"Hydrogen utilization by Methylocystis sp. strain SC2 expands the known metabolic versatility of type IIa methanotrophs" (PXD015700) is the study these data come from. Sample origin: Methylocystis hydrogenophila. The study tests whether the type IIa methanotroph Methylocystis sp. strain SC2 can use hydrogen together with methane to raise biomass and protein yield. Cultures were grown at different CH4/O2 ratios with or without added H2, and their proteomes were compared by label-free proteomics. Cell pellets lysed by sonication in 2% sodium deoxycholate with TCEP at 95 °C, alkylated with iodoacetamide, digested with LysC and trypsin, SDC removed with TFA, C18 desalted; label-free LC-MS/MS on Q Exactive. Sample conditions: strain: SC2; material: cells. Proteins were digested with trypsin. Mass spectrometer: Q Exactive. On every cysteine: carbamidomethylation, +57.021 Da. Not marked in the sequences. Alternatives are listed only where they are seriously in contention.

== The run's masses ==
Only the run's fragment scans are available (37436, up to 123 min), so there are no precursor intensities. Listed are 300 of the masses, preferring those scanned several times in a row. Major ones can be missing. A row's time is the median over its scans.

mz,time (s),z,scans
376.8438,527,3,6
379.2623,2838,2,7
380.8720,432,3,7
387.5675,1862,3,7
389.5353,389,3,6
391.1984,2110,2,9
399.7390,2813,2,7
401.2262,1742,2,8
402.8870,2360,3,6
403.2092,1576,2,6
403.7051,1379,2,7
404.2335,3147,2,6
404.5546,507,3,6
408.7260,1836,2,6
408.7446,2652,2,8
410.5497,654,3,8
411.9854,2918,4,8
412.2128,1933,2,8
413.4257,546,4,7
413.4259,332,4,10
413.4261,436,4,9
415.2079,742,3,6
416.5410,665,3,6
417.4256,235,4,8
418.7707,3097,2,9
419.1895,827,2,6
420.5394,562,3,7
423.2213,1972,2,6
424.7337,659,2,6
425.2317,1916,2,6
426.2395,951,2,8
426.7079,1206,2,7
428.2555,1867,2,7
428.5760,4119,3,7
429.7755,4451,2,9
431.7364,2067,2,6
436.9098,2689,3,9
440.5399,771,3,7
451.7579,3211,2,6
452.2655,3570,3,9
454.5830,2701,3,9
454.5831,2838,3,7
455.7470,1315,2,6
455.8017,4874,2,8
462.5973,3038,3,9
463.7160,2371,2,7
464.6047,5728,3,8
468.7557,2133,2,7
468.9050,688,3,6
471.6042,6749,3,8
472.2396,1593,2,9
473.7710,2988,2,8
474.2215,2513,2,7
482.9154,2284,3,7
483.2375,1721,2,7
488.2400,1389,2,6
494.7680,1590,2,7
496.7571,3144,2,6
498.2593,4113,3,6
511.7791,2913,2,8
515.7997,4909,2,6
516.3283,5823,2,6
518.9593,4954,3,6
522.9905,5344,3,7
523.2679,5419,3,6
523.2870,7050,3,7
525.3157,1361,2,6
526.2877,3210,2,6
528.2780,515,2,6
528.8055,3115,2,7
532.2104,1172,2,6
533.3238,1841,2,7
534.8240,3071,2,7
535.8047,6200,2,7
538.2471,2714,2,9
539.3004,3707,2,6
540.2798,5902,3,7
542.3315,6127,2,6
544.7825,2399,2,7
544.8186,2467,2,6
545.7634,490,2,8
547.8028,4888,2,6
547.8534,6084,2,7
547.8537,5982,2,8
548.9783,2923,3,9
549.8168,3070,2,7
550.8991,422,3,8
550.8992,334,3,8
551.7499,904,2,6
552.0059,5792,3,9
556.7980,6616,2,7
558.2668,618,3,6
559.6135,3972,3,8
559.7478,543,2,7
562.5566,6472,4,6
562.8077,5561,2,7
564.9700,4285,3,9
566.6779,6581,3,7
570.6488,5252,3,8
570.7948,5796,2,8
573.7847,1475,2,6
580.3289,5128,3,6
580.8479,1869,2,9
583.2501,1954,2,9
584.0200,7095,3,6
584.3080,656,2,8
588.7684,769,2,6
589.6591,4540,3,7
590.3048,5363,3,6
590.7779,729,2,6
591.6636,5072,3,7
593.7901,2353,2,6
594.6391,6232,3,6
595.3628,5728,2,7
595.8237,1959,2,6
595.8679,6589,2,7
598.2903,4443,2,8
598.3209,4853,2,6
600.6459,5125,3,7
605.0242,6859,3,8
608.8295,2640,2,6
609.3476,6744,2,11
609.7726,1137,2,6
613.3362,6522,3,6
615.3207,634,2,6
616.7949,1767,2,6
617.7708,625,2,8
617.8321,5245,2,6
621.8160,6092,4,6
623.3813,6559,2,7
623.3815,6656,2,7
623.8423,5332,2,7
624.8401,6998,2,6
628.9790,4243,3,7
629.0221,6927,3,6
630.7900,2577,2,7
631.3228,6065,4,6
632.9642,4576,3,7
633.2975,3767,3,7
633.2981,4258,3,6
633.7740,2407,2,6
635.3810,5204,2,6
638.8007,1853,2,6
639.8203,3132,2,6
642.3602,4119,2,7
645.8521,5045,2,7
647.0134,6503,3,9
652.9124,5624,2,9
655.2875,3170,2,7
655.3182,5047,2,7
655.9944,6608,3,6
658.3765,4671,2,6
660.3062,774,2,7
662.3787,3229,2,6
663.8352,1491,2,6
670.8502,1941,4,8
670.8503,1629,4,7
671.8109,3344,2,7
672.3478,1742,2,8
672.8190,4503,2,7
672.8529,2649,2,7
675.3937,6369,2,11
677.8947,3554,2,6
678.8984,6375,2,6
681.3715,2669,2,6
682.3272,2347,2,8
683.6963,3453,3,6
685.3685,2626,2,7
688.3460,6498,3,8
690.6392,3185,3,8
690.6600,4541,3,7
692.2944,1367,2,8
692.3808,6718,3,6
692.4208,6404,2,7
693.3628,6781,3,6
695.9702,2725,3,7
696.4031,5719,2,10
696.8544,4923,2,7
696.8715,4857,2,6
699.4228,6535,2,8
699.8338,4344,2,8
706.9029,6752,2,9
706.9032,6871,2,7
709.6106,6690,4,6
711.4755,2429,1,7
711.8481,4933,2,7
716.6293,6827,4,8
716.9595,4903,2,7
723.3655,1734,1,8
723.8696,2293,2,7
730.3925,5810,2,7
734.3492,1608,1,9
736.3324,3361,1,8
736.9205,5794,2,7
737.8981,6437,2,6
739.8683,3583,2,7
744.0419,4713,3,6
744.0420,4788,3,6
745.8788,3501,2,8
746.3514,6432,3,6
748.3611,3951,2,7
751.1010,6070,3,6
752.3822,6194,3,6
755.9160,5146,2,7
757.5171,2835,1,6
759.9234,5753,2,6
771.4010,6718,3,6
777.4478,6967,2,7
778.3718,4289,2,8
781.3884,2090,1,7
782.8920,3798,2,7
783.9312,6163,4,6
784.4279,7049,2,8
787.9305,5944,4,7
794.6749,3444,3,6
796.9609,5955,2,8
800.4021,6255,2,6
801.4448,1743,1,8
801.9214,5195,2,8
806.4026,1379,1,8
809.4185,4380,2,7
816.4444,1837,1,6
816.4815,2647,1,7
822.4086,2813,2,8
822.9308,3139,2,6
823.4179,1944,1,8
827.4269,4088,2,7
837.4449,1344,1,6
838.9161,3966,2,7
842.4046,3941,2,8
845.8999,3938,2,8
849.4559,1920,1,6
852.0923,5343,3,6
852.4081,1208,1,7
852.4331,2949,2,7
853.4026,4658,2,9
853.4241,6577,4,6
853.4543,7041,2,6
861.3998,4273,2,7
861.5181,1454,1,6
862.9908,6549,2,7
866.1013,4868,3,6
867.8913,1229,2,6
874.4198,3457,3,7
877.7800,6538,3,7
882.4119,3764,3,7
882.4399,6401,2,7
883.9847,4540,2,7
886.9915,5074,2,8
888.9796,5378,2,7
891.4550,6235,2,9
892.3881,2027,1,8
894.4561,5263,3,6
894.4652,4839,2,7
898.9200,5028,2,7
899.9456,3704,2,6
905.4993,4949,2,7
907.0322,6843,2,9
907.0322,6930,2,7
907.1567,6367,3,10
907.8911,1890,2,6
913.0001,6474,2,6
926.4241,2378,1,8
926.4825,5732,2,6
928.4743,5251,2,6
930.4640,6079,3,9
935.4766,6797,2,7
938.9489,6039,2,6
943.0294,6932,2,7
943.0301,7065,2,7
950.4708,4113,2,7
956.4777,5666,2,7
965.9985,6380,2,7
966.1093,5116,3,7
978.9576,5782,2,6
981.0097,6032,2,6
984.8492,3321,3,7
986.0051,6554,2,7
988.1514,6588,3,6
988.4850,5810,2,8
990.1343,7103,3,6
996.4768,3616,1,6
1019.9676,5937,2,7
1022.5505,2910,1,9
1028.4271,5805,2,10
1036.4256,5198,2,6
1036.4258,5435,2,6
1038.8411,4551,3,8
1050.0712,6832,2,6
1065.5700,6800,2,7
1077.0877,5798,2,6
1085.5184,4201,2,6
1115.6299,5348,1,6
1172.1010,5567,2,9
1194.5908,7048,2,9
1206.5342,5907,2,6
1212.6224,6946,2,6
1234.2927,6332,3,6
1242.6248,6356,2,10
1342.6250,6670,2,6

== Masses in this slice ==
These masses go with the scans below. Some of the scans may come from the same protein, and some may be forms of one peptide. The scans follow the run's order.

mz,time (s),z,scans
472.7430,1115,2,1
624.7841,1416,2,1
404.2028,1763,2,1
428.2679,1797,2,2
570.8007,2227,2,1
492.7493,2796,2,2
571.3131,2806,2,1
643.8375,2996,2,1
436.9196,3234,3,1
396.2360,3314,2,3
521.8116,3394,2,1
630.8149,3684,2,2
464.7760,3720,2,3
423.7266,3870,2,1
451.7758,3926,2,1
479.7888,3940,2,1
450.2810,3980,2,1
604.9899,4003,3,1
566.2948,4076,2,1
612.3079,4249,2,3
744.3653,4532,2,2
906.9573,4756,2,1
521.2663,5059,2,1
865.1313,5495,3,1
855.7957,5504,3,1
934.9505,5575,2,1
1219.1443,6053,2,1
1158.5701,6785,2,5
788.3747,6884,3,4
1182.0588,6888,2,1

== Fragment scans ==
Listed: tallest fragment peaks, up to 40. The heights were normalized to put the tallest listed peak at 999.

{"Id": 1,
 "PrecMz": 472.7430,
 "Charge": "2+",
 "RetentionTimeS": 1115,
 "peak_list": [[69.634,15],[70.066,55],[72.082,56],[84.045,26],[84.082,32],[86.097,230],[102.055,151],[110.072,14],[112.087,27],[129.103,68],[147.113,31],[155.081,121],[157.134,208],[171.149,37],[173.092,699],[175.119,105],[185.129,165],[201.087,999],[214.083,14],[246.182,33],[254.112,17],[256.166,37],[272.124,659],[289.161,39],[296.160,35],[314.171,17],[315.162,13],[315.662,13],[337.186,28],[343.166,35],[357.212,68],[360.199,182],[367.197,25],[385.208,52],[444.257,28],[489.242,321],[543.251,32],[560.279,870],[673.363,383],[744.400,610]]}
Fragment matches: imm. E-H2O at 84.045, imm. L/I at 86.097, imm. E at 102.055, imm. R-NH3 at 112.087, int AL-CO at 157.134, a2 at 173.092, y1 at 175.119, int AL at 185.129, b2 at 201.087, b3-H2O at 254.112, int ALA at 256.166, b3 at 272.124, y2 at 289.161, int EAL-H2O at 296.160, int EAL at 314.171, y6(2+) at 337.186, a4 at 357.212, y3 at 360.199, b4-H2O at 367.197, b4 at 385.208, y4 at 489.242, y5-NH3 at 543.251, y5 at 560.279, y6 at 673.363, y7 at 744.400
ID: AEALAEANR (prob. 99%)
From: Bacteriophage N4 adsorption protein A (F7D13_05870, A0ABX6EQU7, Methylocystis rosea)

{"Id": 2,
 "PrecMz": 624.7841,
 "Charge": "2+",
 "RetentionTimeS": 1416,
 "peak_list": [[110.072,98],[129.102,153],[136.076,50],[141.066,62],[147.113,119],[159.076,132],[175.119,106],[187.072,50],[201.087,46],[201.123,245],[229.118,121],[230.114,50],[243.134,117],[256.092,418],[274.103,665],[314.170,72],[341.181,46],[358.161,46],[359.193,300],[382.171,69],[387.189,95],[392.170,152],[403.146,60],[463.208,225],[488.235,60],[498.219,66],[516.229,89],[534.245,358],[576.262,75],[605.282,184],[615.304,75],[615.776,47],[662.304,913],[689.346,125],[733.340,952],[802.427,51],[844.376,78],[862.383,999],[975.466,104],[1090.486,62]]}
Fragment matches: none made
ID: none found

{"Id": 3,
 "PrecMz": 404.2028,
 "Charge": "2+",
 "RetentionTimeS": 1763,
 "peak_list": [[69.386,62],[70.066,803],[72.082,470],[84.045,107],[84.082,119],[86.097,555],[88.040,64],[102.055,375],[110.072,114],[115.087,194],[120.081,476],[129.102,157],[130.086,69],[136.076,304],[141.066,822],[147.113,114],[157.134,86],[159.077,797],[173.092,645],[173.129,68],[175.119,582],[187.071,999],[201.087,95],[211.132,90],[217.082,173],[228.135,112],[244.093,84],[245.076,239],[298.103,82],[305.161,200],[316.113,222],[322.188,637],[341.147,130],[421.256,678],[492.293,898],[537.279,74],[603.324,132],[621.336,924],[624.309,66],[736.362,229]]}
Fragment matches: imm. V at 72.082, imm. E-H2O at 84.045, imm. D at 88.040, imm. E at 102.055, imm. F at 120.081, a2 at 159.077, int EA-CO at 173.092, y1 at 175.119, b2 at 187.071, int EA at 201.087, int DE-CO at 217.082, int DE at 245.076, b3-H2O at 298.103, y2-NH3 at 305.161, b3 at 316.113, y2 at 322.188, y3 at 421.256, y4 at 492.293, y5-H2O at 603.324, y5 at 621.336, y6 at 736.362
ID: ADEAVFR (prob. 99%)
From: Bacteriophage N4 adsorption protein A (F7D13_05870, A0ABX6EQU7, Methylocystis rosea)

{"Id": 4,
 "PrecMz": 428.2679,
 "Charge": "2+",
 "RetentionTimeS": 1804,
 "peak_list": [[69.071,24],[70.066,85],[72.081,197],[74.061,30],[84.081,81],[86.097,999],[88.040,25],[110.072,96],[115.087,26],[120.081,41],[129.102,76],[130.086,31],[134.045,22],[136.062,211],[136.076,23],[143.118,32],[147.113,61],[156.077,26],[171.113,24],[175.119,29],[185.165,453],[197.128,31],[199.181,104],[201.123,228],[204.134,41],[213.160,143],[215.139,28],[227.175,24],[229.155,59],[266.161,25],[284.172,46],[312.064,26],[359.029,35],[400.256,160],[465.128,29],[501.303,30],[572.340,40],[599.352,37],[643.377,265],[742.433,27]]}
Fragment matches: imm. P at 70.066, imm. V at 72.081, imm. T at 74.061, imm. K-NH3 at 84.081, imm. L/I at 86.097, y1-H2O at 129.102, y1-NH3 at 130.086, int VA-CO at 143.118, y1 at 147.113, int VA at 171.113, a2 at 185.165, int PV at 197.128, y2 at 204.134, b2 at 213.160, y4 at 400.256, y5 at 501.303, y6 at 572.340, y7 at 643.377
ID: LVAATPVGK (prob. 99%)
From: Probable periplasmic serine endoprotease DegP-like (F7D13_16160, A0ABX6EM27, Methylocystis rosea)

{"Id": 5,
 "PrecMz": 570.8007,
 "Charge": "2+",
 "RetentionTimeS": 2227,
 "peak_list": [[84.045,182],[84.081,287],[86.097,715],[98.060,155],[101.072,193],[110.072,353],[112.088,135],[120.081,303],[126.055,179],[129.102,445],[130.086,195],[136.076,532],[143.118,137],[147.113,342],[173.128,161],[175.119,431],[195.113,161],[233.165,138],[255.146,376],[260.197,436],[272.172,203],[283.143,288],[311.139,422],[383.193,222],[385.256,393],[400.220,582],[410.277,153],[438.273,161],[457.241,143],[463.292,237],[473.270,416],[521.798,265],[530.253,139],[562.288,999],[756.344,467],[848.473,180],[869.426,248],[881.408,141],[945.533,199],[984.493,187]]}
Fragment matches: imm. E-H2O at 84.045, imm. L/I at 86.097, imm. Q at 101.072, imm. R-NH3 at 112.088, y1 at 175.119, y2-NH3 at 255.146, y2 at 272.172, y3 at 385.256, b5 at 530.253, precursor-NH3(2+) at 562.288, b7 at 756.344, b8 at 869.426, y9 at 984.493
ID: RGQGMPELPR (prob. 99%)
From: Probable periplasmic serine endoprotease DegP-like (F7D13_16160, A0ABX6EM27, Methylocystis rosea)

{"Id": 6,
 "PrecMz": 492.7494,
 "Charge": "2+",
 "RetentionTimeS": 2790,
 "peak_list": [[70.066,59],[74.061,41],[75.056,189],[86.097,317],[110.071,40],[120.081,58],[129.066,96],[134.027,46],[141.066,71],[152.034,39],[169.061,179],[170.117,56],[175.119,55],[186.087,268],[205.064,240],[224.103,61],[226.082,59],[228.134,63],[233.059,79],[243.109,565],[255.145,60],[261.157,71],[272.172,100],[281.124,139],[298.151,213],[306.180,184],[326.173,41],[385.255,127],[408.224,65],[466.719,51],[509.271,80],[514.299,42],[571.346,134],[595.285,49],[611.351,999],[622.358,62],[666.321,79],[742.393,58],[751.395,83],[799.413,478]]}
Against scan 5, the neutral mass is about 156.10 Da lighter. Shared peaks include that scan's y1, y2 and y3.
Fragment matches: imm. P at 70.066, imm. L/I at 86.097, b2-NH3 at 169.061, y1 at 175.119, b2 at 186.087, b3-NH3 at 226.082, b3 at 243.109, y2-NH3 at 255.145, y2 at 272.172, y5(2+) at 306.180, y3 at 385.255, y4 at 514.299, y5 at 611.351, y6 at 742.393, y7 at 799.413
ID: GQGMPELPR (prob. 99%)
From: Probable periplasmic serine endoprotease DegP-like (F7D13_16160, A0ABX6EM27, Methylocystis rosea)

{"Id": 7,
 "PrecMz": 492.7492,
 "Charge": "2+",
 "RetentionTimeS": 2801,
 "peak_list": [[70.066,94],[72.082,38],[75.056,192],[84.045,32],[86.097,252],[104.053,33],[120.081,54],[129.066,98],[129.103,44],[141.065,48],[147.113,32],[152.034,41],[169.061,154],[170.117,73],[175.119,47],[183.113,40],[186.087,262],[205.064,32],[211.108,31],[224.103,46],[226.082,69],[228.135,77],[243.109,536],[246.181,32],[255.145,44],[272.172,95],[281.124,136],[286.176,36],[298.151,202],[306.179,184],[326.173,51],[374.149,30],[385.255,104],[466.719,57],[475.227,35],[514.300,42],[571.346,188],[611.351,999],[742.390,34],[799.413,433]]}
Same precursor as scan 6 and at about the same time. Recurring here: that scan's y1, y2, y3, y4, y5, y5(2+), y6 and y7.
Fragment matches: imm. P at 70.066, imm. E-H2O at 84.045, imm. L/I at 86.097, imm. M at 104.053, b2-NH3 at 169.061, y1 at 175.119, b2 at 186.087, b3-NH3 at 226.082, b3 at 243.109, y2-NH3 at 255.145, y2 at 272.172, y5(2+) at 306.179, b4 at 374.149, y3 at 385.255, y4 at 514.300, y5 at 611.351, y6 at 742.390, y7 at 799.413
ID: GQGMPELPR (prob. 99%)
From: Probable periplasmic serine endoprotease DegP-like (F7D13_16160, A0ABX6EM27, Methylocystis rosea)

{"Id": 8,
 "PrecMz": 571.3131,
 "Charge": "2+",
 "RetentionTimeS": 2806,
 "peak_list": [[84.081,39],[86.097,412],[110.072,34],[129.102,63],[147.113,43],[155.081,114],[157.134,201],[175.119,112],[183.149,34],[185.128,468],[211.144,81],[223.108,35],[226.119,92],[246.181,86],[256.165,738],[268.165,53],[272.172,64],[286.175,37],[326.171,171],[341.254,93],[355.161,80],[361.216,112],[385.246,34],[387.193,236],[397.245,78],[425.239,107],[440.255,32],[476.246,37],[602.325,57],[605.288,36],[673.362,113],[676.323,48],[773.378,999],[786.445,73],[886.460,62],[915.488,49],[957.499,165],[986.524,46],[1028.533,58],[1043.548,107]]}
Fragment matches: imm. L/I at 86.097, a2 at 157.134, y1 at 175.119, int LP-CO at 183.149, b2 at 185.128, int LP at 211.144, b3 at 256.165, y3 at 361.216, y7(2+) at 387.193, y4 at 476.246, y5 at 605.288, y6 at 676.323, y7 at 773.378, y8 at 886.460, y9 at 957.499, y10 at 1028.533
ID: IAALPAEDSVR (prob. 99%)
From: DUF2478 domain-containing protein (F7D13_00755, A0ABX6EFN2, Methylocystis rosea)

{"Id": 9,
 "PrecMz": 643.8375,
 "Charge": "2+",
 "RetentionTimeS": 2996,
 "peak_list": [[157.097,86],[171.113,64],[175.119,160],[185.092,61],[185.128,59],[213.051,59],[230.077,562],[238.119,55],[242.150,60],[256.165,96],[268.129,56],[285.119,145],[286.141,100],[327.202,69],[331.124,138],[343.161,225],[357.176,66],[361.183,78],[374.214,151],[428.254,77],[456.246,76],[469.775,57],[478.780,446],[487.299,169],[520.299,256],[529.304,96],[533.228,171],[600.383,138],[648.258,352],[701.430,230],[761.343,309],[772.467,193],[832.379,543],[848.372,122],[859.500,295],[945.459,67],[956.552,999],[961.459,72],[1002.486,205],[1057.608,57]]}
Fragment matches: int PS-CO at 157.097, y1 at 175.119, int PS at 185.092, int LA at 185.128, b2-NH3 at 213.051, b2 at 230.077, b3 at 331.124, int TPSA at 357.176, y3 at 374.214, y9-H2O(2+) at 469.775, y9(2+) at 478.780, y4 at 487.299, y10-H2O(2+) at 520.299, y10(2+) at 529.304, y5 at 600.383, y6 at 701.430, y7 at 772.467, y8 at 859.500, y9 at 956.552, y10 at 1057.608
ID: DNTPSATLLAQR (prob. 99%)
From: a variant or close relative of Bacteriophage N4 adsorption protein A (F7D13_05870, A0ABX6EQU7, Methylocystis rosea)
Looks chimeric with: ADVGIALDGDADR, charge 2, m/z 644.31; its peaks: b3 at 286.141, b4 at 343.161, y3 at 361.183, b5 at 456.246, y5 at 533.228, y6 at 648.258, y7 at 761.343, y8 at 832.379, y9 at 945.459, y10 at 1002.486

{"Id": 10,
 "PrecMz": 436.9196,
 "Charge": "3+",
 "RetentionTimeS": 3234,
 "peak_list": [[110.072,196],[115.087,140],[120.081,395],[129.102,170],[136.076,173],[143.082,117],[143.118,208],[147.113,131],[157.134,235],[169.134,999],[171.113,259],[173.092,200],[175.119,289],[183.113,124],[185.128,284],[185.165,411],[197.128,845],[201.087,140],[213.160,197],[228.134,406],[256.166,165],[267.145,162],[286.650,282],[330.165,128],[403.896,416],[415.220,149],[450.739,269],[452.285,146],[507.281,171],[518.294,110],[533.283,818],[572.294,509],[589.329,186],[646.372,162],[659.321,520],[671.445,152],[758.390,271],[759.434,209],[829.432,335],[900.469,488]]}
Fragment matches: imm. H at 110.072, int AA-CO at 115.087, imm. Y at 136.076, int AA at 143.082, int AV-CO at 143.118, int IA-CO at 157.134, a2 at 169.134, int AV at 171.113, y1 at 175.119, int IA at 185.128, int VI-CO at 185.165, b2 at 197.128, int VI at 213.160, int IAA at 256.166, y4(2+) at 286.650, y5(2+) at 330.165, y11(3+) at 403.896, y7(2+) at 415.220, y8(2+) at 450.739, int PVIAA at 452.285, y9(2+) at 507.281, y4 at 572.294, y5 at 659.321, y6 at 758.390, y7 at 829.432, y8 at 900.469
ID: VPVIAAVSPHYR (prob. 99%)
From: DUF2478 domain-containing protein (F7D13_00755, A0ABX6EFN2, Methylocystis rosea)

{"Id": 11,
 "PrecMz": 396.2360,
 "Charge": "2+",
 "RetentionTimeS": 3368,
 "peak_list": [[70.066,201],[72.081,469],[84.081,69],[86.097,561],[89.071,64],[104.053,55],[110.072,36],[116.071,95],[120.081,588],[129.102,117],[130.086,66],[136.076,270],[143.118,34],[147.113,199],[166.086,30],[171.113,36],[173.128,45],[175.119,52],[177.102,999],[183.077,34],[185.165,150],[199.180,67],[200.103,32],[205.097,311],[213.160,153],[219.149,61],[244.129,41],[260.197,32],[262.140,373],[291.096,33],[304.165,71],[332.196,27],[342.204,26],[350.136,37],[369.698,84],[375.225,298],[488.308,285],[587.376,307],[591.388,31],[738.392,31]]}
Fragment matches: imm. V at 72.081, imm. K-NH3 at 84.081, imm. L/I at 86.097, imm. F at 120.081, y1-H2O at 129.102, y1-NH3 at 130.086, y1 at 147.113, a2 at 177.102, int VI-CO at 185.165, b2 at 205.097, int VI at 213.160, y2-H2O at 244.129, y2 at 262.140, b3 at 304.165, int IID at 342.204, y3 at 375.225, y4 at 488.308, y5 at 587.376
ID: GFVIIDK (prob. 95%)
From: Sulfide-quinone reductase (EHO51_14220, A0A3G8M718, Methylocystis rosea)

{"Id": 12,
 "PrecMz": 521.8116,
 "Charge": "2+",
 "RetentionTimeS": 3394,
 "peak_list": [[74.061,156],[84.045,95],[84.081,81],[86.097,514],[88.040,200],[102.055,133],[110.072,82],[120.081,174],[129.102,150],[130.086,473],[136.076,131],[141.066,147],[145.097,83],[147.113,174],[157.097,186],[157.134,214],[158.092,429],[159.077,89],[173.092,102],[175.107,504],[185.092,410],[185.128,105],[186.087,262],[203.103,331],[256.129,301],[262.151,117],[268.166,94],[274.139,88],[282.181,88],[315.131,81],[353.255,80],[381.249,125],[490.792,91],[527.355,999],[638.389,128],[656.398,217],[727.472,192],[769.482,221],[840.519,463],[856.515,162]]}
Fragment matches: a1 at 74.061, imm. E-H2O at 84.045, imm. K-NH3 at 84.081, imm. L/I at 86.097, imm. E at 102.055, y1-H2O at 129.102, y1-NH3 at 130.086, int TA-CO at 145.097, y1 at 147.113, int AI-CO at 157.134, int TA at 173.092, a2 at 175.107, b2-H2O at 185.092, int AI at 185.128, b2 at 203.103, b3-H2O at 256.129, int PGL at 268.166, b3 at 274.139, int PGLL at 381.249, y5 at 527.355, y6-H2O at 638.389, y6 at 656.398, y7 at 769.482, y8 at 840.519
ID: TTAIEPGLLK (prob. 99%)
From: Sulfide-quinone reductase (EHO51_14220, A0A3G8M718, Methylocystis rosea)

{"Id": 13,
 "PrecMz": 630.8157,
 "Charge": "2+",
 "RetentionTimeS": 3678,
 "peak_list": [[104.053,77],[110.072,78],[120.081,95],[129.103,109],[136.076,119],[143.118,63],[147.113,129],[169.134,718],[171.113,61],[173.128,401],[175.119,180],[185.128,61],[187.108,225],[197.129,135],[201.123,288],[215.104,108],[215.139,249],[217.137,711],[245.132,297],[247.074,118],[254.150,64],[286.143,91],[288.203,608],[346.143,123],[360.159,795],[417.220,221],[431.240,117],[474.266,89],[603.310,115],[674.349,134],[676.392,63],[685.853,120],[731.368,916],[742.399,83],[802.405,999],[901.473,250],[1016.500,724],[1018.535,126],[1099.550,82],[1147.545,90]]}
Fragment matches: imm. M at 104.053, int VA-CO at 143.118, int VA at 171.113, y1 at 175.119, int DV-CO at 187.108, int DV at 215.104, a2 at 217.137, b2 at 245.132, int MD at 247.074, y2 at 288.203, int MDV at 346.143, b3 at 360.159, y4 at 474.266, y5 at 603.310, y6 at 674.349, y7 at 731.368, y8 at 802.405, y9 at 901.473, y10 at 1016.500, y11 at 1147.545
ID: LMDVAGAEADLR (prob. 99%)
From: Bacteriophage N4 adsorption protein A (F7D13_05870, A0ABX6EQU7, Methylocystis rosea)

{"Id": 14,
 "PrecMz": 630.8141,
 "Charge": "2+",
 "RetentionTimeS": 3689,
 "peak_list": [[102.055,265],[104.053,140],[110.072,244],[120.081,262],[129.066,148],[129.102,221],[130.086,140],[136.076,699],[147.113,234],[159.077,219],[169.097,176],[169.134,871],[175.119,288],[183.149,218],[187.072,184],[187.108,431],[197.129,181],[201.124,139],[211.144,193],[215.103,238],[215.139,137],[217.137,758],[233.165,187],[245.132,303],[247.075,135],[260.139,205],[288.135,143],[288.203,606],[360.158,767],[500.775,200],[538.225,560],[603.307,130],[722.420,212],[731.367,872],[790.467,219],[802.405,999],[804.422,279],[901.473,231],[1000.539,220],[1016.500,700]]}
The same precursor as scan 13 and at about the same time. Recurring here: scan 13's b3, y1, y2, y5, y7, y8, y9 and y10.
Fragment matches: imm. E at 102.055, imm. M at 104.053, int AG at 129.066, int AD-CO at 159.077, y1 at 175.119, int AD at 187.072, int DV-CO at 187.108, int DV at 215.103, a2 at 217.137, b2 at 245.132, int MD at 247.075, y2 at 288.203, b3 at 360.158, y5 at 603.307, y7 at 731.367, y8 at 802.405, y9 at 901.473, y10 at 1016.500
ID: LMDVAGAEADLR (prob. 99%)
From: Bacteriophage N4 adsorption protein A (F7D13_05870, A0ABX6EQU7, Methylocystis rosea)

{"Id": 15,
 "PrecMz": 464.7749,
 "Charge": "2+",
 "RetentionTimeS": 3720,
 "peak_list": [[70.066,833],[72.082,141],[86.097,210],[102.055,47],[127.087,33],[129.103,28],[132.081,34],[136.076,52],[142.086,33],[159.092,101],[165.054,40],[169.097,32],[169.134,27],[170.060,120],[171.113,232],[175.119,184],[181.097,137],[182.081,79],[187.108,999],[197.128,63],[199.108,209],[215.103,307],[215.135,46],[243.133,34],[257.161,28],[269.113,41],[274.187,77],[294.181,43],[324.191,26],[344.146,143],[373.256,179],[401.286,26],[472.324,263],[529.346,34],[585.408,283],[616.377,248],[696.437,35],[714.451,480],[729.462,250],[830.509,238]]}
Fragment matches: imm. V at 72.082, imm. L/I at 86.097, imm. E at 102.055, y1 at 175.119, a2 at 187.108, b2 at 215.103, int EL at 243.133, y2-NH3 at 257.161, y2 at 274.187, b3 at 344.146, y3 at 373.256, y4 at 472.324, y5 at 585.408, y6-H2O at 696.437, y6 at 714.451
ID: DVELVVVR (prob. 99%)
From: Probable periplasmic serine endoprotease DegP-like (F7D13_16160, A0ABX6EM27, Methylocystis rosea)
Looks chimeric with: PTISQLIR, charge 2, m/z 464.28; its peaks: b2 at 199.108, y3 at 401.286, y4 at 529.346, y5 at 616.377, y6 at 729.462, y7 at 830.509

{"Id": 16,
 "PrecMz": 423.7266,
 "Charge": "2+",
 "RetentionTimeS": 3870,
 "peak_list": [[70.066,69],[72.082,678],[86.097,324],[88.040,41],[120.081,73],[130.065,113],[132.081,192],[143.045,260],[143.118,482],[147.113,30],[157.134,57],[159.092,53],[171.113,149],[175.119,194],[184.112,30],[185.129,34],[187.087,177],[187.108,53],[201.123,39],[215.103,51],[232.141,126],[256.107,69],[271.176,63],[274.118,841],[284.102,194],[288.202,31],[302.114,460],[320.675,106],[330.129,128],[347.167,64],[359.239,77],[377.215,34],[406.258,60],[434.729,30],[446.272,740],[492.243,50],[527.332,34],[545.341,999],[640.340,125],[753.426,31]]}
Fragment matches: imm. V at 72.082, imm. L/I at 86.097, a1 at 88.040, int AL-CO at 157.134, imm. W at 159.092, y1 at 175.119, int AL at 185.129, int VS at 187.108, y2-NH3 at 271.176, a2 at 274.118, b2-H2O at 284.102, y2 at 288.202, b2 at 302.114, y3 at 359.239, y4 at 446.272, y5-H2O at 527.332, y5 at 545.341
ID: DWVSALR (prob. 90%)
From: Bacteriophage N4 adsorption protein A (F7D13_05870, A0ABX6EQU7, Methylocystis rosea)

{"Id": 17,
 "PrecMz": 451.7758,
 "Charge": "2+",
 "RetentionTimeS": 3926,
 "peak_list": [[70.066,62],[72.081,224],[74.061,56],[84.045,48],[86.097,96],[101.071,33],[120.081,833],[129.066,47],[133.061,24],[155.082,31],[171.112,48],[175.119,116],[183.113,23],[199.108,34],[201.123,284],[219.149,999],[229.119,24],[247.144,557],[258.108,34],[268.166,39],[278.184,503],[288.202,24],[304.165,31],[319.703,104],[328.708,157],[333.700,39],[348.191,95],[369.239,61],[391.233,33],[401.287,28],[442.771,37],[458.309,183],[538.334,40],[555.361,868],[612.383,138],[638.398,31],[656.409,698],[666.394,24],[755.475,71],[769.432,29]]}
Fragment matches: imm. P at 70.066, imm. V at 72.081, imm. T at 74.061, imm. L/I at 86.097, imm. F at 120.081, int PG at 155.082, int GI at 171.112, y1 at 175.119, int VT-H2O at 183.113, int TP at 199.108, int VT at 201.123, a2 at 219.149, b2 at 247.144, int PGI at 268.166, y5(2+) at 278.184, y2 at 288.202, y6-H2O(2+) at 319.703, y6(2+) at 328.708, b3 at 348.191, y7-H2O(2+) at 369.239, y3 at 401.287, precursor-H2O(2+) at 442.771, y4 at 458.309, y5-NH3 at 538.334, y5 at 555.361, y6-H2O at 638.398, y6 at 656.409, y7 at 755.475
ID: FVTPGILR (prob. 99%)
From: Histidine phosphatase family protein (F7D13_03900, A0ABX6EF26, Methylocystis rosea)

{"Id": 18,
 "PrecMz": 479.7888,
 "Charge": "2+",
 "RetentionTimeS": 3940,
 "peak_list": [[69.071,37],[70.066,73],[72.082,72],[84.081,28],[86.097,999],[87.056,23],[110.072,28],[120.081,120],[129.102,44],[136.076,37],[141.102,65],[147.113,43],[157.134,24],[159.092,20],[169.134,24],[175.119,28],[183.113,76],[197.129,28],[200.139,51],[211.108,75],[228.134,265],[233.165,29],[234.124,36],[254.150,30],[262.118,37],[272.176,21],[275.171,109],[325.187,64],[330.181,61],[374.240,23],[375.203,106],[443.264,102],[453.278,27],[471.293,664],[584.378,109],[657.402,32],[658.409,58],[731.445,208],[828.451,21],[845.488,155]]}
Fragment matches: imm. P at 70.066, imm. V at 72.082, imm. K-NH3 at 84.081, imm. L/I at 86.097, imm. N at 87.056, imm. F at 120.081, y1-H2O at 129.102, y1 at 147.113, int PV-CO at 169.134, int PV at 197.129, a2 at 200.139, b2-NH3 at 211.108, b2 at 228.134, int NF-CO at 234.124, int PVG at 254.150, int NF at 262.118, y3 at 275.171, int PVGA at 325.187, y4 at 374.240, b3 at 375.203, y5 at 471.293, y6 at 584.378, y7 at 731.445, y8 at 845.488
ID: INFIPVGAK (prob. 99%)
From: Sulfide-quinone reductase (EHO51_14220, A0A3G8M718, Methylocystis rosea)

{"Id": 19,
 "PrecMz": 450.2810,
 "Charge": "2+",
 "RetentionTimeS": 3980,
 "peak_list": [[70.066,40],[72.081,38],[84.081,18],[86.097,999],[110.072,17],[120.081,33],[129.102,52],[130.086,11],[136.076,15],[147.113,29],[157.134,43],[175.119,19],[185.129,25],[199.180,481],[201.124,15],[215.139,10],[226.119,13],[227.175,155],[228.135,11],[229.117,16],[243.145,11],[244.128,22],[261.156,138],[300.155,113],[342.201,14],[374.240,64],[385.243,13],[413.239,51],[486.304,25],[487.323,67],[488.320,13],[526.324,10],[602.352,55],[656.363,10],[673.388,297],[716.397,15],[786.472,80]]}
Fragment matches: imm. K-NH3 at 84.081, imm. L/I at 86.097, y1-H2O at 129.102, y1-NH3 at 130.086, y1 at 147.113, int LA-CO at 157.134, int LA at 185.129, a2 at 199.180, int DI-CO at 201.124, b2 at 227.175, int LN at 228.135, int DI at 229.117, y2-H2O at 243.145, y2-NH3 at 244.128, y2 at 261.156, int LAD at 300.155, int DIL at 342.201, y3 at 374.240, a4 at 385.243, b4 at 413.239, y4 at 487.323, b5 at 526.324, y5 at 602.352, y6-NH3 at 656.363, y6 at 673.388, y7 at 786.472
ID: LLADILNK (prob. 99%)
From: Bacteriophage N4 adsorption protein A (F7D13_05870, A0ABX6EQU7, Methylocystis rosea)

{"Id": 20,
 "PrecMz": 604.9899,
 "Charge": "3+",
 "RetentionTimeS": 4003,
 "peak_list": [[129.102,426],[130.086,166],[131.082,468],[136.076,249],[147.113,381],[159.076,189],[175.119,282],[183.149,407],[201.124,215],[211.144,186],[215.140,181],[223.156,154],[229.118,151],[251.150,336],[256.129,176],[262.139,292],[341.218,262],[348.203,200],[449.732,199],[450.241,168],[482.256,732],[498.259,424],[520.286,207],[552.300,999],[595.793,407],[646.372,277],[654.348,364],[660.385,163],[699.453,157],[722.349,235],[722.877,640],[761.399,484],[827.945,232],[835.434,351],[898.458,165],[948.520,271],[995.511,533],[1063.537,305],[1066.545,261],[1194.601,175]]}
Fragment matches: none made
ID: not identified

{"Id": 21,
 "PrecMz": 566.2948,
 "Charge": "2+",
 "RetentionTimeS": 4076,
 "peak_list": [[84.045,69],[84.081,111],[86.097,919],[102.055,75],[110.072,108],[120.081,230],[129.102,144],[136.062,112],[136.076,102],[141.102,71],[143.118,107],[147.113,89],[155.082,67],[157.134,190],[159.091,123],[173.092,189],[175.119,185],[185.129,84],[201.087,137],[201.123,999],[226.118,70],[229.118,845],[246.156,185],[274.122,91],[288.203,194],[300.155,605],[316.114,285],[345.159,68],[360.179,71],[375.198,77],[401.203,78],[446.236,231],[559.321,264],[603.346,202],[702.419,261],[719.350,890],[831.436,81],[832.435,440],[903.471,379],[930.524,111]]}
Fragment matches: imm. E-H2O at 84.045, imm. L/I at 86.097, imm. E at 102.055, int LA-CO at 157.134, y1 at 175.119, int LA at 185.129, a2 at 201.123, b2 at 229.118, y2 at 246.156, int IC at 274.122, b3 at 300.155, int AIC at 345.159, y6(2+) at 360.179, y3 at 375.198, y4 at 446.236, y5 at 559.321, y6 at 719.350, y7 at 832.435, y8 at 903.471
ID: DLAICLAEAR (prob. 99%)
From: Dehydrogenase (LMG27198_01510, A0A9W6GQN9, Methylocystis echinoides)
Looks chimeric with: AEDIVSIDLR, charge 2, m/z 565.81; its peaks: b2 at 201.087, y2 at 288.203, b3 at 316.114, y5 at 603.346, y6 at 702.419, y8 at 930.524

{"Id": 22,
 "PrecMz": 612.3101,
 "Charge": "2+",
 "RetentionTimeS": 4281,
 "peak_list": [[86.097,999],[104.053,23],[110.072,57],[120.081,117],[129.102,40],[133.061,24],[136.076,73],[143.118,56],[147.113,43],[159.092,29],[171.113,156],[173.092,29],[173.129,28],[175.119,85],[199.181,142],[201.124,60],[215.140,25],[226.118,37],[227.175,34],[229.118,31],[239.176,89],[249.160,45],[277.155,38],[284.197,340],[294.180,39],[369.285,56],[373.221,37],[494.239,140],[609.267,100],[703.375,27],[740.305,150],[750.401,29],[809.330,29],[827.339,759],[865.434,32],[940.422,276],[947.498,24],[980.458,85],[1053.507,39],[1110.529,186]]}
Fragment matches: imm. L/I at 86.097, imm. M at 104.053, a2 at 143.118, b2 at 171.113, int IS-CO at 173.129, y1 at 175.119, int LI-CO at 199.181, int IS at 201.124, int LI at 227.175, b3 at 284.197, y4 at 494.239, y5 at 609.267, y6 at 740.305, y7-H2O at 809.330, y7 at 827.339, y8 at 940.422, y9 at 1053.507, y10 at 1110.529
ID: IGLISMDSTMR (prob. 99%)
From: Peptidase (EHO51_05510, A0A3G8M2N2, Methylocystis rosea)

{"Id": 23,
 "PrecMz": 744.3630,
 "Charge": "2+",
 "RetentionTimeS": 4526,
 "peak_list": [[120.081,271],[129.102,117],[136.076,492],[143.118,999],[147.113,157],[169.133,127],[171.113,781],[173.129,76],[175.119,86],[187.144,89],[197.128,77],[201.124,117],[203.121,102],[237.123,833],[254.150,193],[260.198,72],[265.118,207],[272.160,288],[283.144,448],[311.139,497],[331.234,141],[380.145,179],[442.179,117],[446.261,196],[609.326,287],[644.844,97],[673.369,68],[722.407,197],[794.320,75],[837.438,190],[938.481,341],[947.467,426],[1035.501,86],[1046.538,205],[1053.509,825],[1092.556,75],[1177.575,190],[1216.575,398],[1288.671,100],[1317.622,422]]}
Fragment matches: y1-H2O at 129.102, imm. Y at 136.076, a2 at 143.118, y1 at 147.113, b2 at 171.113, int VT-CO at 173.129, int VT at 201.124, int TY-CO at 237.123, b3-H2O at 254.150, y2 at 260.198, int TY at 265.118, b3 at 272.160, y3 at 331.234, int TYD at 380.145, y4 at 446.261, y5 at 609.326, y6 at 722.407, y7 at 837.438, y8 at 938.481, y9-H2O at 1035.501, y9 at 1053.509, y10 at 1216.575, y11 at 1317.622
ID: AVTYDTDIYDALK (prob. 99%)
From: Peptidase (EHO51_05510, A0A3G8M2N2, Methylocystis rosea)

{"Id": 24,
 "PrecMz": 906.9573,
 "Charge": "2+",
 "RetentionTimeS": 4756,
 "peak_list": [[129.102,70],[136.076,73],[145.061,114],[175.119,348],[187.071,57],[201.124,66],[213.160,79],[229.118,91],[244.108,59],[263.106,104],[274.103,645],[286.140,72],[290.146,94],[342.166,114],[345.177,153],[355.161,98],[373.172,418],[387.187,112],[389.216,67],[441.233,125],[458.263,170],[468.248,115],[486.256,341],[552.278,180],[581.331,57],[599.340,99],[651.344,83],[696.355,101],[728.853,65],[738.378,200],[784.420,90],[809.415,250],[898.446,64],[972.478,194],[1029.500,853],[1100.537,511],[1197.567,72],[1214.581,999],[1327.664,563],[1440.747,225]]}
Fragment matches: imm. Y at 136.076, b2 at 145.061, y1 at 175.119, int GE at 187.071, int EV-CO at 201.124, int VL at 213.160, int EV at 229.118, b3 at 274.103, int GEV at 286.140, y2 at 290.146, a4 at 345.177, b4-H2O at 355.161, b4 at 373.172, y3 at 389.216, a5 at 458.263, b5-H2O at 468.248, b5 at 486.256, y4 at 552.278, b6-H2O at 581.331, b6 at 599.340, y5 at 651.344, b7-NH3 at 696.355, y6 at 738.378, b8 at 784.420, y7 at 809.415, precursor-NH3(2+) at 898.446, y8 at 972.478, y9 at 1029.500, y10 at 1100.537, y11 at 1214.581, y12 at 1327.664, y13 at 1440.747
ID: SGEVLLNAGYASVYVDR (prob. 99%)
From: Bacteriophage N4 adsorption protein A (F7D13_05870, A0ABX6EQU7, Methylocystis rosea)

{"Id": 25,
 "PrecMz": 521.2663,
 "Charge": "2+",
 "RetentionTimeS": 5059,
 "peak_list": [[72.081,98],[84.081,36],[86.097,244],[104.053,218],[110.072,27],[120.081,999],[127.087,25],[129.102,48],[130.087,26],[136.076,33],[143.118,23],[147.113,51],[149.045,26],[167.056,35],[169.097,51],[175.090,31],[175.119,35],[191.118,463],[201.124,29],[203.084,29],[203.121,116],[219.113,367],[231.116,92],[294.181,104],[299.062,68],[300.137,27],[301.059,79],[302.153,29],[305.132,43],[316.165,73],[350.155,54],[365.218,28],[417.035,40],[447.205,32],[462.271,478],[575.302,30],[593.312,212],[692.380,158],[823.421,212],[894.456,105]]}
Fragment matches: imm. V at 72.081, imm. K-NH3 at 84.081, imm. M at 104.053, imm. F at 120.081, y1-H2O at 129.102, y1-NH3 at 130.087, y1 at 147.113, int PA at 169.097, int AM-CO at 175.090, a2 at 191.118, int AM at 203.084, int MV-CO at 203.121, b2 at 219.113, int MV at 231.116, y2 at 294.181, int MPA at 300.137, int AMV at 302.153, int PAF at 316.165, b3 at 350.155, y3 at 365.218, int MPAF at 447.205, y4 at 462.271, y5 at 593.312, y6 at 692.380, y7 at 823.421, y8 at 894.456
ID: FAMVMPAFK (prob. 99%)
From: Sulfide-quinone reductase (EHO51_14220, A0A3G8M718, Methylocystis rosea)

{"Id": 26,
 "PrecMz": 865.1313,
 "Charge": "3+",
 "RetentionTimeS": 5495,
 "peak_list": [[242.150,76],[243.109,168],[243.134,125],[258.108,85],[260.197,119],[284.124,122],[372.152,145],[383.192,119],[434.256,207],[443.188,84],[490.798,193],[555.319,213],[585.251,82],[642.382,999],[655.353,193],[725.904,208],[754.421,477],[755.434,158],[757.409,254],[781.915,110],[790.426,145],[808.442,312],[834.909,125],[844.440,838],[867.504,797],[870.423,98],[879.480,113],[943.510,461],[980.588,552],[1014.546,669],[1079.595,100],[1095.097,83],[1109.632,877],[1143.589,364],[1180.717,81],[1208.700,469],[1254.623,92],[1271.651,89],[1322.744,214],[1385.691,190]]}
Fragment matches: int LQ at 242.150, int NQ at 243.109, int LE at 243.134, int QE at 258.108, y2 at 260.197, int DPA at 284.124, int NQE at 372.152, int PADV at 383.192, b8(2+) at 434.256, int NQEA at 443.188, b9(2+) at 490.798, b10(2+) at 555.319, y6 at 642.382, b6 at 655.353, b13(2+) at 725.904, b7 at 754.421, y7 at 757.409, b14-NH3(2+) at 781.915, b14(2+) at 790.426, y8 at 844.440, b8 at 867.504, y9 at 943.510, b9 at 980.588, y10 at 1014.546, b10 at 1109.632, y11 at 1143.589, b11 at 1208.700, y12-NH3 at 1254.623, y12 at 1271.651, b12 at 1322.744, y13 at 1385.691
ID: RLQAGEVLLEVNQEAVSDPADVLK (prob. 99%)
From: Probable periplasmic serine endoprotease DegP-like (F7D13_16160, A0ABX6EM27, Methylocystis rosea)

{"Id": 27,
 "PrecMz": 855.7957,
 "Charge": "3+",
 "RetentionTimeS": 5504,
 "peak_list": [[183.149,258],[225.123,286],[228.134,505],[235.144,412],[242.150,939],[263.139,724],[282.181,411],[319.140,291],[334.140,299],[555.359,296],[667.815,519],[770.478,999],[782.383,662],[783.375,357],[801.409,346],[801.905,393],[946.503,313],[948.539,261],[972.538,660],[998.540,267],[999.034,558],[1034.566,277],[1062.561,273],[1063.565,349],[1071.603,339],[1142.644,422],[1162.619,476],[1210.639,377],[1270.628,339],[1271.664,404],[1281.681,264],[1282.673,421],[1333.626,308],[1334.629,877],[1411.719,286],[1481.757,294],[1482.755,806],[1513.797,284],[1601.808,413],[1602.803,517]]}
Fragment matches: b2-NH3 at 225.123, b2 at 242.150, y7 at 770.478, y9 at 972.538, y10 at 1071.603, y11 at 1142.644, y22(2+) at 1162.619, y14 at 1513.797
ID: LQAGEVLLEVNQEAVSDPADVLKK (prob. 90%)
From: Probable periplasmic serine endoprotease DegP-like (F7D13_16160, A0ABX6EM27, Methylocystis rosea)

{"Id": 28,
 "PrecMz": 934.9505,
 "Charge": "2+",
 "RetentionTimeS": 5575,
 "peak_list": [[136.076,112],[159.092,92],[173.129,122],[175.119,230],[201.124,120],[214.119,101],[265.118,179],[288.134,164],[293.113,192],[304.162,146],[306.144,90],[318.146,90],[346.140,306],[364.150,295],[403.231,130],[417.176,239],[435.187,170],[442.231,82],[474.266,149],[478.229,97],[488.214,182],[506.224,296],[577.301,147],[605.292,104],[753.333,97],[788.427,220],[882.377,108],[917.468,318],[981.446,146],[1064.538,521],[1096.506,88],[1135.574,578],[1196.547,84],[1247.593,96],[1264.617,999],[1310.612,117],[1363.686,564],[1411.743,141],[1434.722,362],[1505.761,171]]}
Fragment matches: none made
ID: unknown

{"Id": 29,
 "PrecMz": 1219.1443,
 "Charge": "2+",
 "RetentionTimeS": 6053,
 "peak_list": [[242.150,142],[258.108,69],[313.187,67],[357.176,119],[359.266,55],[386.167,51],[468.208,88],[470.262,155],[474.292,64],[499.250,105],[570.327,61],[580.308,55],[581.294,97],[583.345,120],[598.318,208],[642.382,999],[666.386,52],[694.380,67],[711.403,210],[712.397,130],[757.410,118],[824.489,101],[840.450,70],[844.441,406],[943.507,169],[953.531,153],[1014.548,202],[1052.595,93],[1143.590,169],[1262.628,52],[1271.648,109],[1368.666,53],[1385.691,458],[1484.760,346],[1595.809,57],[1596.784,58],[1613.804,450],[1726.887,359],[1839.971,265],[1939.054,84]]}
Against scan 27, the neutral mass is about 128.09 Da lighter. Shared peaks include scan 27's b2. Shifted by that mass: scan 27's y7 to 642.382 (y6 here), y9 to 844.441 (y8 here), y10 to 943.507 (y9 here), y11 to 1014.548 (y10 here), y14 to 1385.691 (y13 here).
Fragment matches: b2 at 242.150, int QE at 258.108, b3 at 313.187, int AGEV at 357.176, y3 at 359.266, int QAGE at 386.167, y4 at 474.292, b5 at 499.250, a6 at 570.327, b6-H2O at 580.308, b6-NH3 at 581.294, b6 at 598.318, y6 at 642.382, b7-NH3 at 694.380, b7 at 711.403, y7 at 757.410, b8 at 824.489, y8 at 844.441, y9 at 943.507, b9 at 953.531, y10 at 1014.548, b10 at 1052.595, y11 at 1143.590, y12 at 1271.648, y13-NH3 at 1368.666, y13 at 1385.691, y14 at 1484.760, y15-NH3 at 1596.784, y15 at 1613.804, y16 at 1726.887, y17 at 1839.971, y18 at 1939.054
ID: LQAGEVLLEVNQEAVSDPADVLK (prob. 99%)
From: Probable periplasmic serine endoprotease DegP-like (F7D13_16160, A0ABX6EM27, Methylocystis rosea)

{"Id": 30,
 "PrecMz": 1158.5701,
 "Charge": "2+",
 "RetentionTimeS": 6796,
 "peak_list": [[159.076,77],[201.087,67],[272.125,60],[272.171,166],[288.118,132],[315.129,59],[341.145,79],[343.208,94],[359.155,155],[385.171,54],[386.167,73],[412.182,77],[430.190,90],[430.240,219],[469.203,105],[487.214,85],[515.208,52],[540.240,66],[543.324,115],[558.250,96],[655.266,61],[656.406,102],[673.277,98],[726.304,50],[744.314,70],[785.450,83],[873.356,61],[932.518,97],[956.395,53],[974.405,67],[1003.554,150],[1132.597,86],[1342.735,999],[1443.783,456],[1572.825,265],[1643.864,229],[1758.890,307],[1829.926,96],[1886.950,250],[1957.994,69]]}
Fragment matches: none made
ID: unknown

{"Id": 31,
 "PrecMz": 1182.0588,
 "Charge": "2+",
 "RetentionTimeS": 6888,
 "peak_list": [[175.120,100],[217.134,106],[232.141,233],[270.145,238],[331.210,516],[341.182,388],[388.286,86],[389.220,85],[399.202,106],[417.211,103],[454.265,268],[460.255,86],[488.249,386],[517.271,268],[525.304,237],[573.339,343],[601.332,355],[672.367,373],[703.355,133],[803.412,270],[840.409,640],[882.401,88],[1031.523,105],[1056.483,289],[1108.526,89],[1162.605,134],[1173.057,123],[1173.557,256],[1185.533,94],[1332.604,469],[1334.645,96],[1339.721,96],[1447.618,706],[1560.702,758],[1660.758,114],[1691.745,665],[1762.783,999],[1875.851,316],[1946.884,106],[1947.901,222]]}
Fragment matches: y1 at 175.120, a2 at 217.134, y2 at 232.141, int PTA at 270.145, y3 at 331.210, int PTAA at 341.182, a4 at 389.220, b4-H2O at 399.202, b4 at 417.211, int PTAAL at 454.265, a5 at 460.255, b5 at 488.249, y5 at 517.271, int PTAALA at 525.304, a6 at 573.339, b6 at 601.332, b7 at 672.367, y6 at 703.355, b8 at 803.412, y7 at 840.409, b10 at 1031.523, y9 at 1056.483, y20(2+) at 1108.526, precursor-H2O(2+) at 1173.057, precursor-NH3(2+) at 1173.557, y10 at 1185.533, y11 at 1332.604, y12 at 1447.618, y13 at 1560.702, b15 at 1660.758, y14 at 1691.745, y15 at 1762.783, y16 at 1875.851, y17 at 1946.884, y17 M+1 at 1947.901
ID: FPTAALAMLDFETDHWADVGR (prob. 99%)
From: Histidine phosphatase family protein (F7D13_03900, A0ABX6EF26, Methylocystis rosea)

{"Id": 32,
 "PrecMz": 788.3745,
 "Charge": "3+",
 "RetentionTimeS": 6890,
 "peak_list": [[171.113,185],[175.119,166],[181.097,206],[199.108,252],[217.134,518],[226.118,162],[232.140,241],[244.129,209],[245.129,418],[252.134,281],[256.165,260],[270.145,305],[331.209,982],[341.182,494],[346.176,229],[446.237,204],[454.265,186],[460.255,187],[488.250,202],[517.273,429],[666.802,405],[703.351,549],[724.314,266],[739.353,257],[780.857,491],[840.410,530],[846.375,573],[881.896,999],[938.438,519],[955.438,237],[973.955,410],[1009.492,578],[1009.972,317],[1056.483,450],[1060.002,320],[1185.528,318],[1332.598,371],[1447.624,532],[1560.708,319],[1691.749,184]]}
Same neutral mass as scan 31, in a different charge state and at about the same time. The peaks in common include scan 31's y6, y7, y9, y10, y11, y12, y13 and y14.
Fragment matches: int PT-CO at 171.113, y1 at 175.119, int PT-H2O at 181.097, int PT at 199.108, a2 at 217.134, int TAA-H2O at 226.118, y2 at 232.140, int TAA at 244.129, b2 at 245.129, int PTA-H2O at 252.134, int AAL at 256.165, int PTA at 270.145, y3 at 331.209, int PTAA at 341.182, b3 at 346.176, y4 at 446.237, int PTAAL at 454.265, a5 at 460.255, b5 at 488.250, y5 at 517.273, y11(2+) at 666.802, y6 at 703.351, y12(2+) at 724.314, y20(3+) at 739.353, y13(2+) at 780.857, y7 at 840.410, y14(2+) at 846.375, y15(2+) at 881.896, y16(2+) at 938.438, y8 at 955.438, y17(2+) at 973.955, y9 at 1056.483, y19(2+) at 1060.002, y10 at 1185.528, y11 at 1332.598, y12 at 1447.624, y13 at 1560.708, y14 at 1691.749
ID: FPTAALAMLDFETDHWADVGR (prob. 99%)
From: Histidine phosphatase family protein (F7D13_03900, A0ABX6EF26, Methylocystis rosea)

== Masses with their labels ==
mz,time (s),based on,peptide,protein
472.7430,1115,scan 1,AEALAEANR,Bacteriophage N4 adsorption protein A (A0ABX6EQU7)
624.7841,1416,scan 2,unassigned,-
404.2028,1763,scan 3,ADEAVFR,Bacteriophage N4 adsorption protein A (A0ABX6EQU7)
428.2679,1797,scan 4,LVAATPVGK,Probable periplasmic serine endoprotease DegP-like (A0ABX6EM27)
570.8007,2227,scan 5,RGQGMPELPR,Probable periplasmic serine endoprotease DegP-like (A0ABX6EM27)
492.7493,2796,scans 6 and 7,GQGMPELPR,Probable periplasmic serine endoprotease DegP-like (A0ABX6EM27)
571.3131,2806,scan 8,IAALPAEDSVR,DUF2478 domain-containing protein (A0ABX6EFN2)
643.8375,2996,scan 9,DNTPSATLLAQR,a variant or close relative of Bacteriophage N4 adsorption protein A (A0ABX6EQU7)
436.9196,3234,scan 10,VPVIAAVSPHYR,DUF2478 domain-containing protein (A0ABX6EFN2)
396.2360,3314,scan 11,GFVIIDK,Sulfide-quinone reductase (A0A3G8M718)
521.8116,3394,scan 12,TTAIEPGLLK,Sulfide-quinone reductase (A0A3G8M718)
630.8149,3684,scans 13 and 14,LMDVAGAEADLR,Bacteriophage N4 adsorption protein A (A0ABX6EQU7)
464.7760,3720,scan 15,DVELVVVR,Probable periplasmic serine endoprotease DegP-like (A0ABX6EM27)
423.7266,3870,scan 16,DWVSALR,Bacteriophage N4 adsorption protein A (A0ABX6EQU7)
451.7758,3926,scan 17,FVTPGILR,Histidine phosphatase family protein (A0ABX6EF26)
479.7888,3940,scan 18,INFIPVGAK,Sulfide-quinone reductase (A0A3G8M718)
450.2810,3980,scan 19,LLADILNK,Bacteriophage N4 adsorption protein A (A0ABX6EQU7)
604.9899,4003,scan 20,unassigned,-
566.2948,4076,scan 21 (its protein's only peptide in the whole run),DLAICLAEAR,Dehydrogenase (A0A9W6GQN9) (rests on one peptide)
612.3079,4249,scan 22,IGLISMDSTMR,Peptidase (A0A3G8M2N2)
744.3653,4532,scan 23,AVTYDTDIYDALK,Peptidase (A0A3G8M2N2)
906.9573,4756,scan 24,SGEVLLNAGYASVYVDR,Bacteriophage N4 adsorption protein A (A0ABX6EQU7)
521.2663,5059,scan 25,FAMVMPAFK,Sulfide-quinone reductase (A0A3G8M718)
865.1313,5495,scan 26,RLQAGEVLLEVNQEAVSDPADVLK,Probable periplasmic serine endoprotease DegP-like (A0ABX6EM27)
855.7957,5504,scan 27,LQAGEVLLEVNQEAVSDPADVLKK,Probable periplasmic serine endoprotease DegP-like (A0ABX6EM27)
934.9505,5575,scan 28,unassigned,-
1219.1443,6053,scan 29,LQAGEVLLEVNQEAVSDPADVLK,Probable periplasmic serine endoprotease DegP-like (A0ABX6EM27)
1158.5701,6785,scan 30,unassigned,-
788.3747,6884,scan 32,FPTAALAMLDFETDHWADVGR,Histidine phosphatase family protein (A0ABX6EF26)
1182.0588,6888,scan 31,FPTAALAMLDFETDHWADVGR,Histidine phosphatase family protein (A0ABX6EF26)

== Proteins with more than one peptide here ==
- Scans 1, 3, 9, 13, 14, 16, 19 and 24: 7 peptides of Bacteriophage N4 adsorption protein A (F7D13_05870, A0ABX6EQU7, Methylocystis rosea) or of its close relatives.
- Scans 4, 5, 6, 7, 15, 26, 27 and 29: 7 peptides of Probable periplasmic serine endoprotease DegP-like (F7D13_16160, A0ABX6EM27, Methylocystis rosea). These scans cover residues 88-97, 342-358 and 441-465 of its 496 residues.
- Scans 8 and 10: 2 peptides of DUF2478 domain-containing protein (F7D13_00755, A0ABX6EFN2, Methylocystis rosea). These scans cover residues 25-35 and 147-158 of its 196 residues.
- Scans 11, 12, 18 and 25: 4 peptides of Sulfide-quinone reductase (EHO51_14220, A0A3G8M718, Methylocystis rosea). These scans cover residues 71-79, 227-236, 256-264 and 280-286 of its 427 residues.
- Scans 17, 31 and 32: 2 peptides of Histidine phosphatase family protein (F7D13_03900, A0ABX6EF26, Methylocystis rosea). These scans cover residues 135-155 and 163-170 of its 178 residues.
- Scans 22 and 23: 2 peptides of Peptidase (EHO51_05510, A0A3G8M2N2, Methylocystis rosea). These scans cover residues 167-190 of its 252 residues.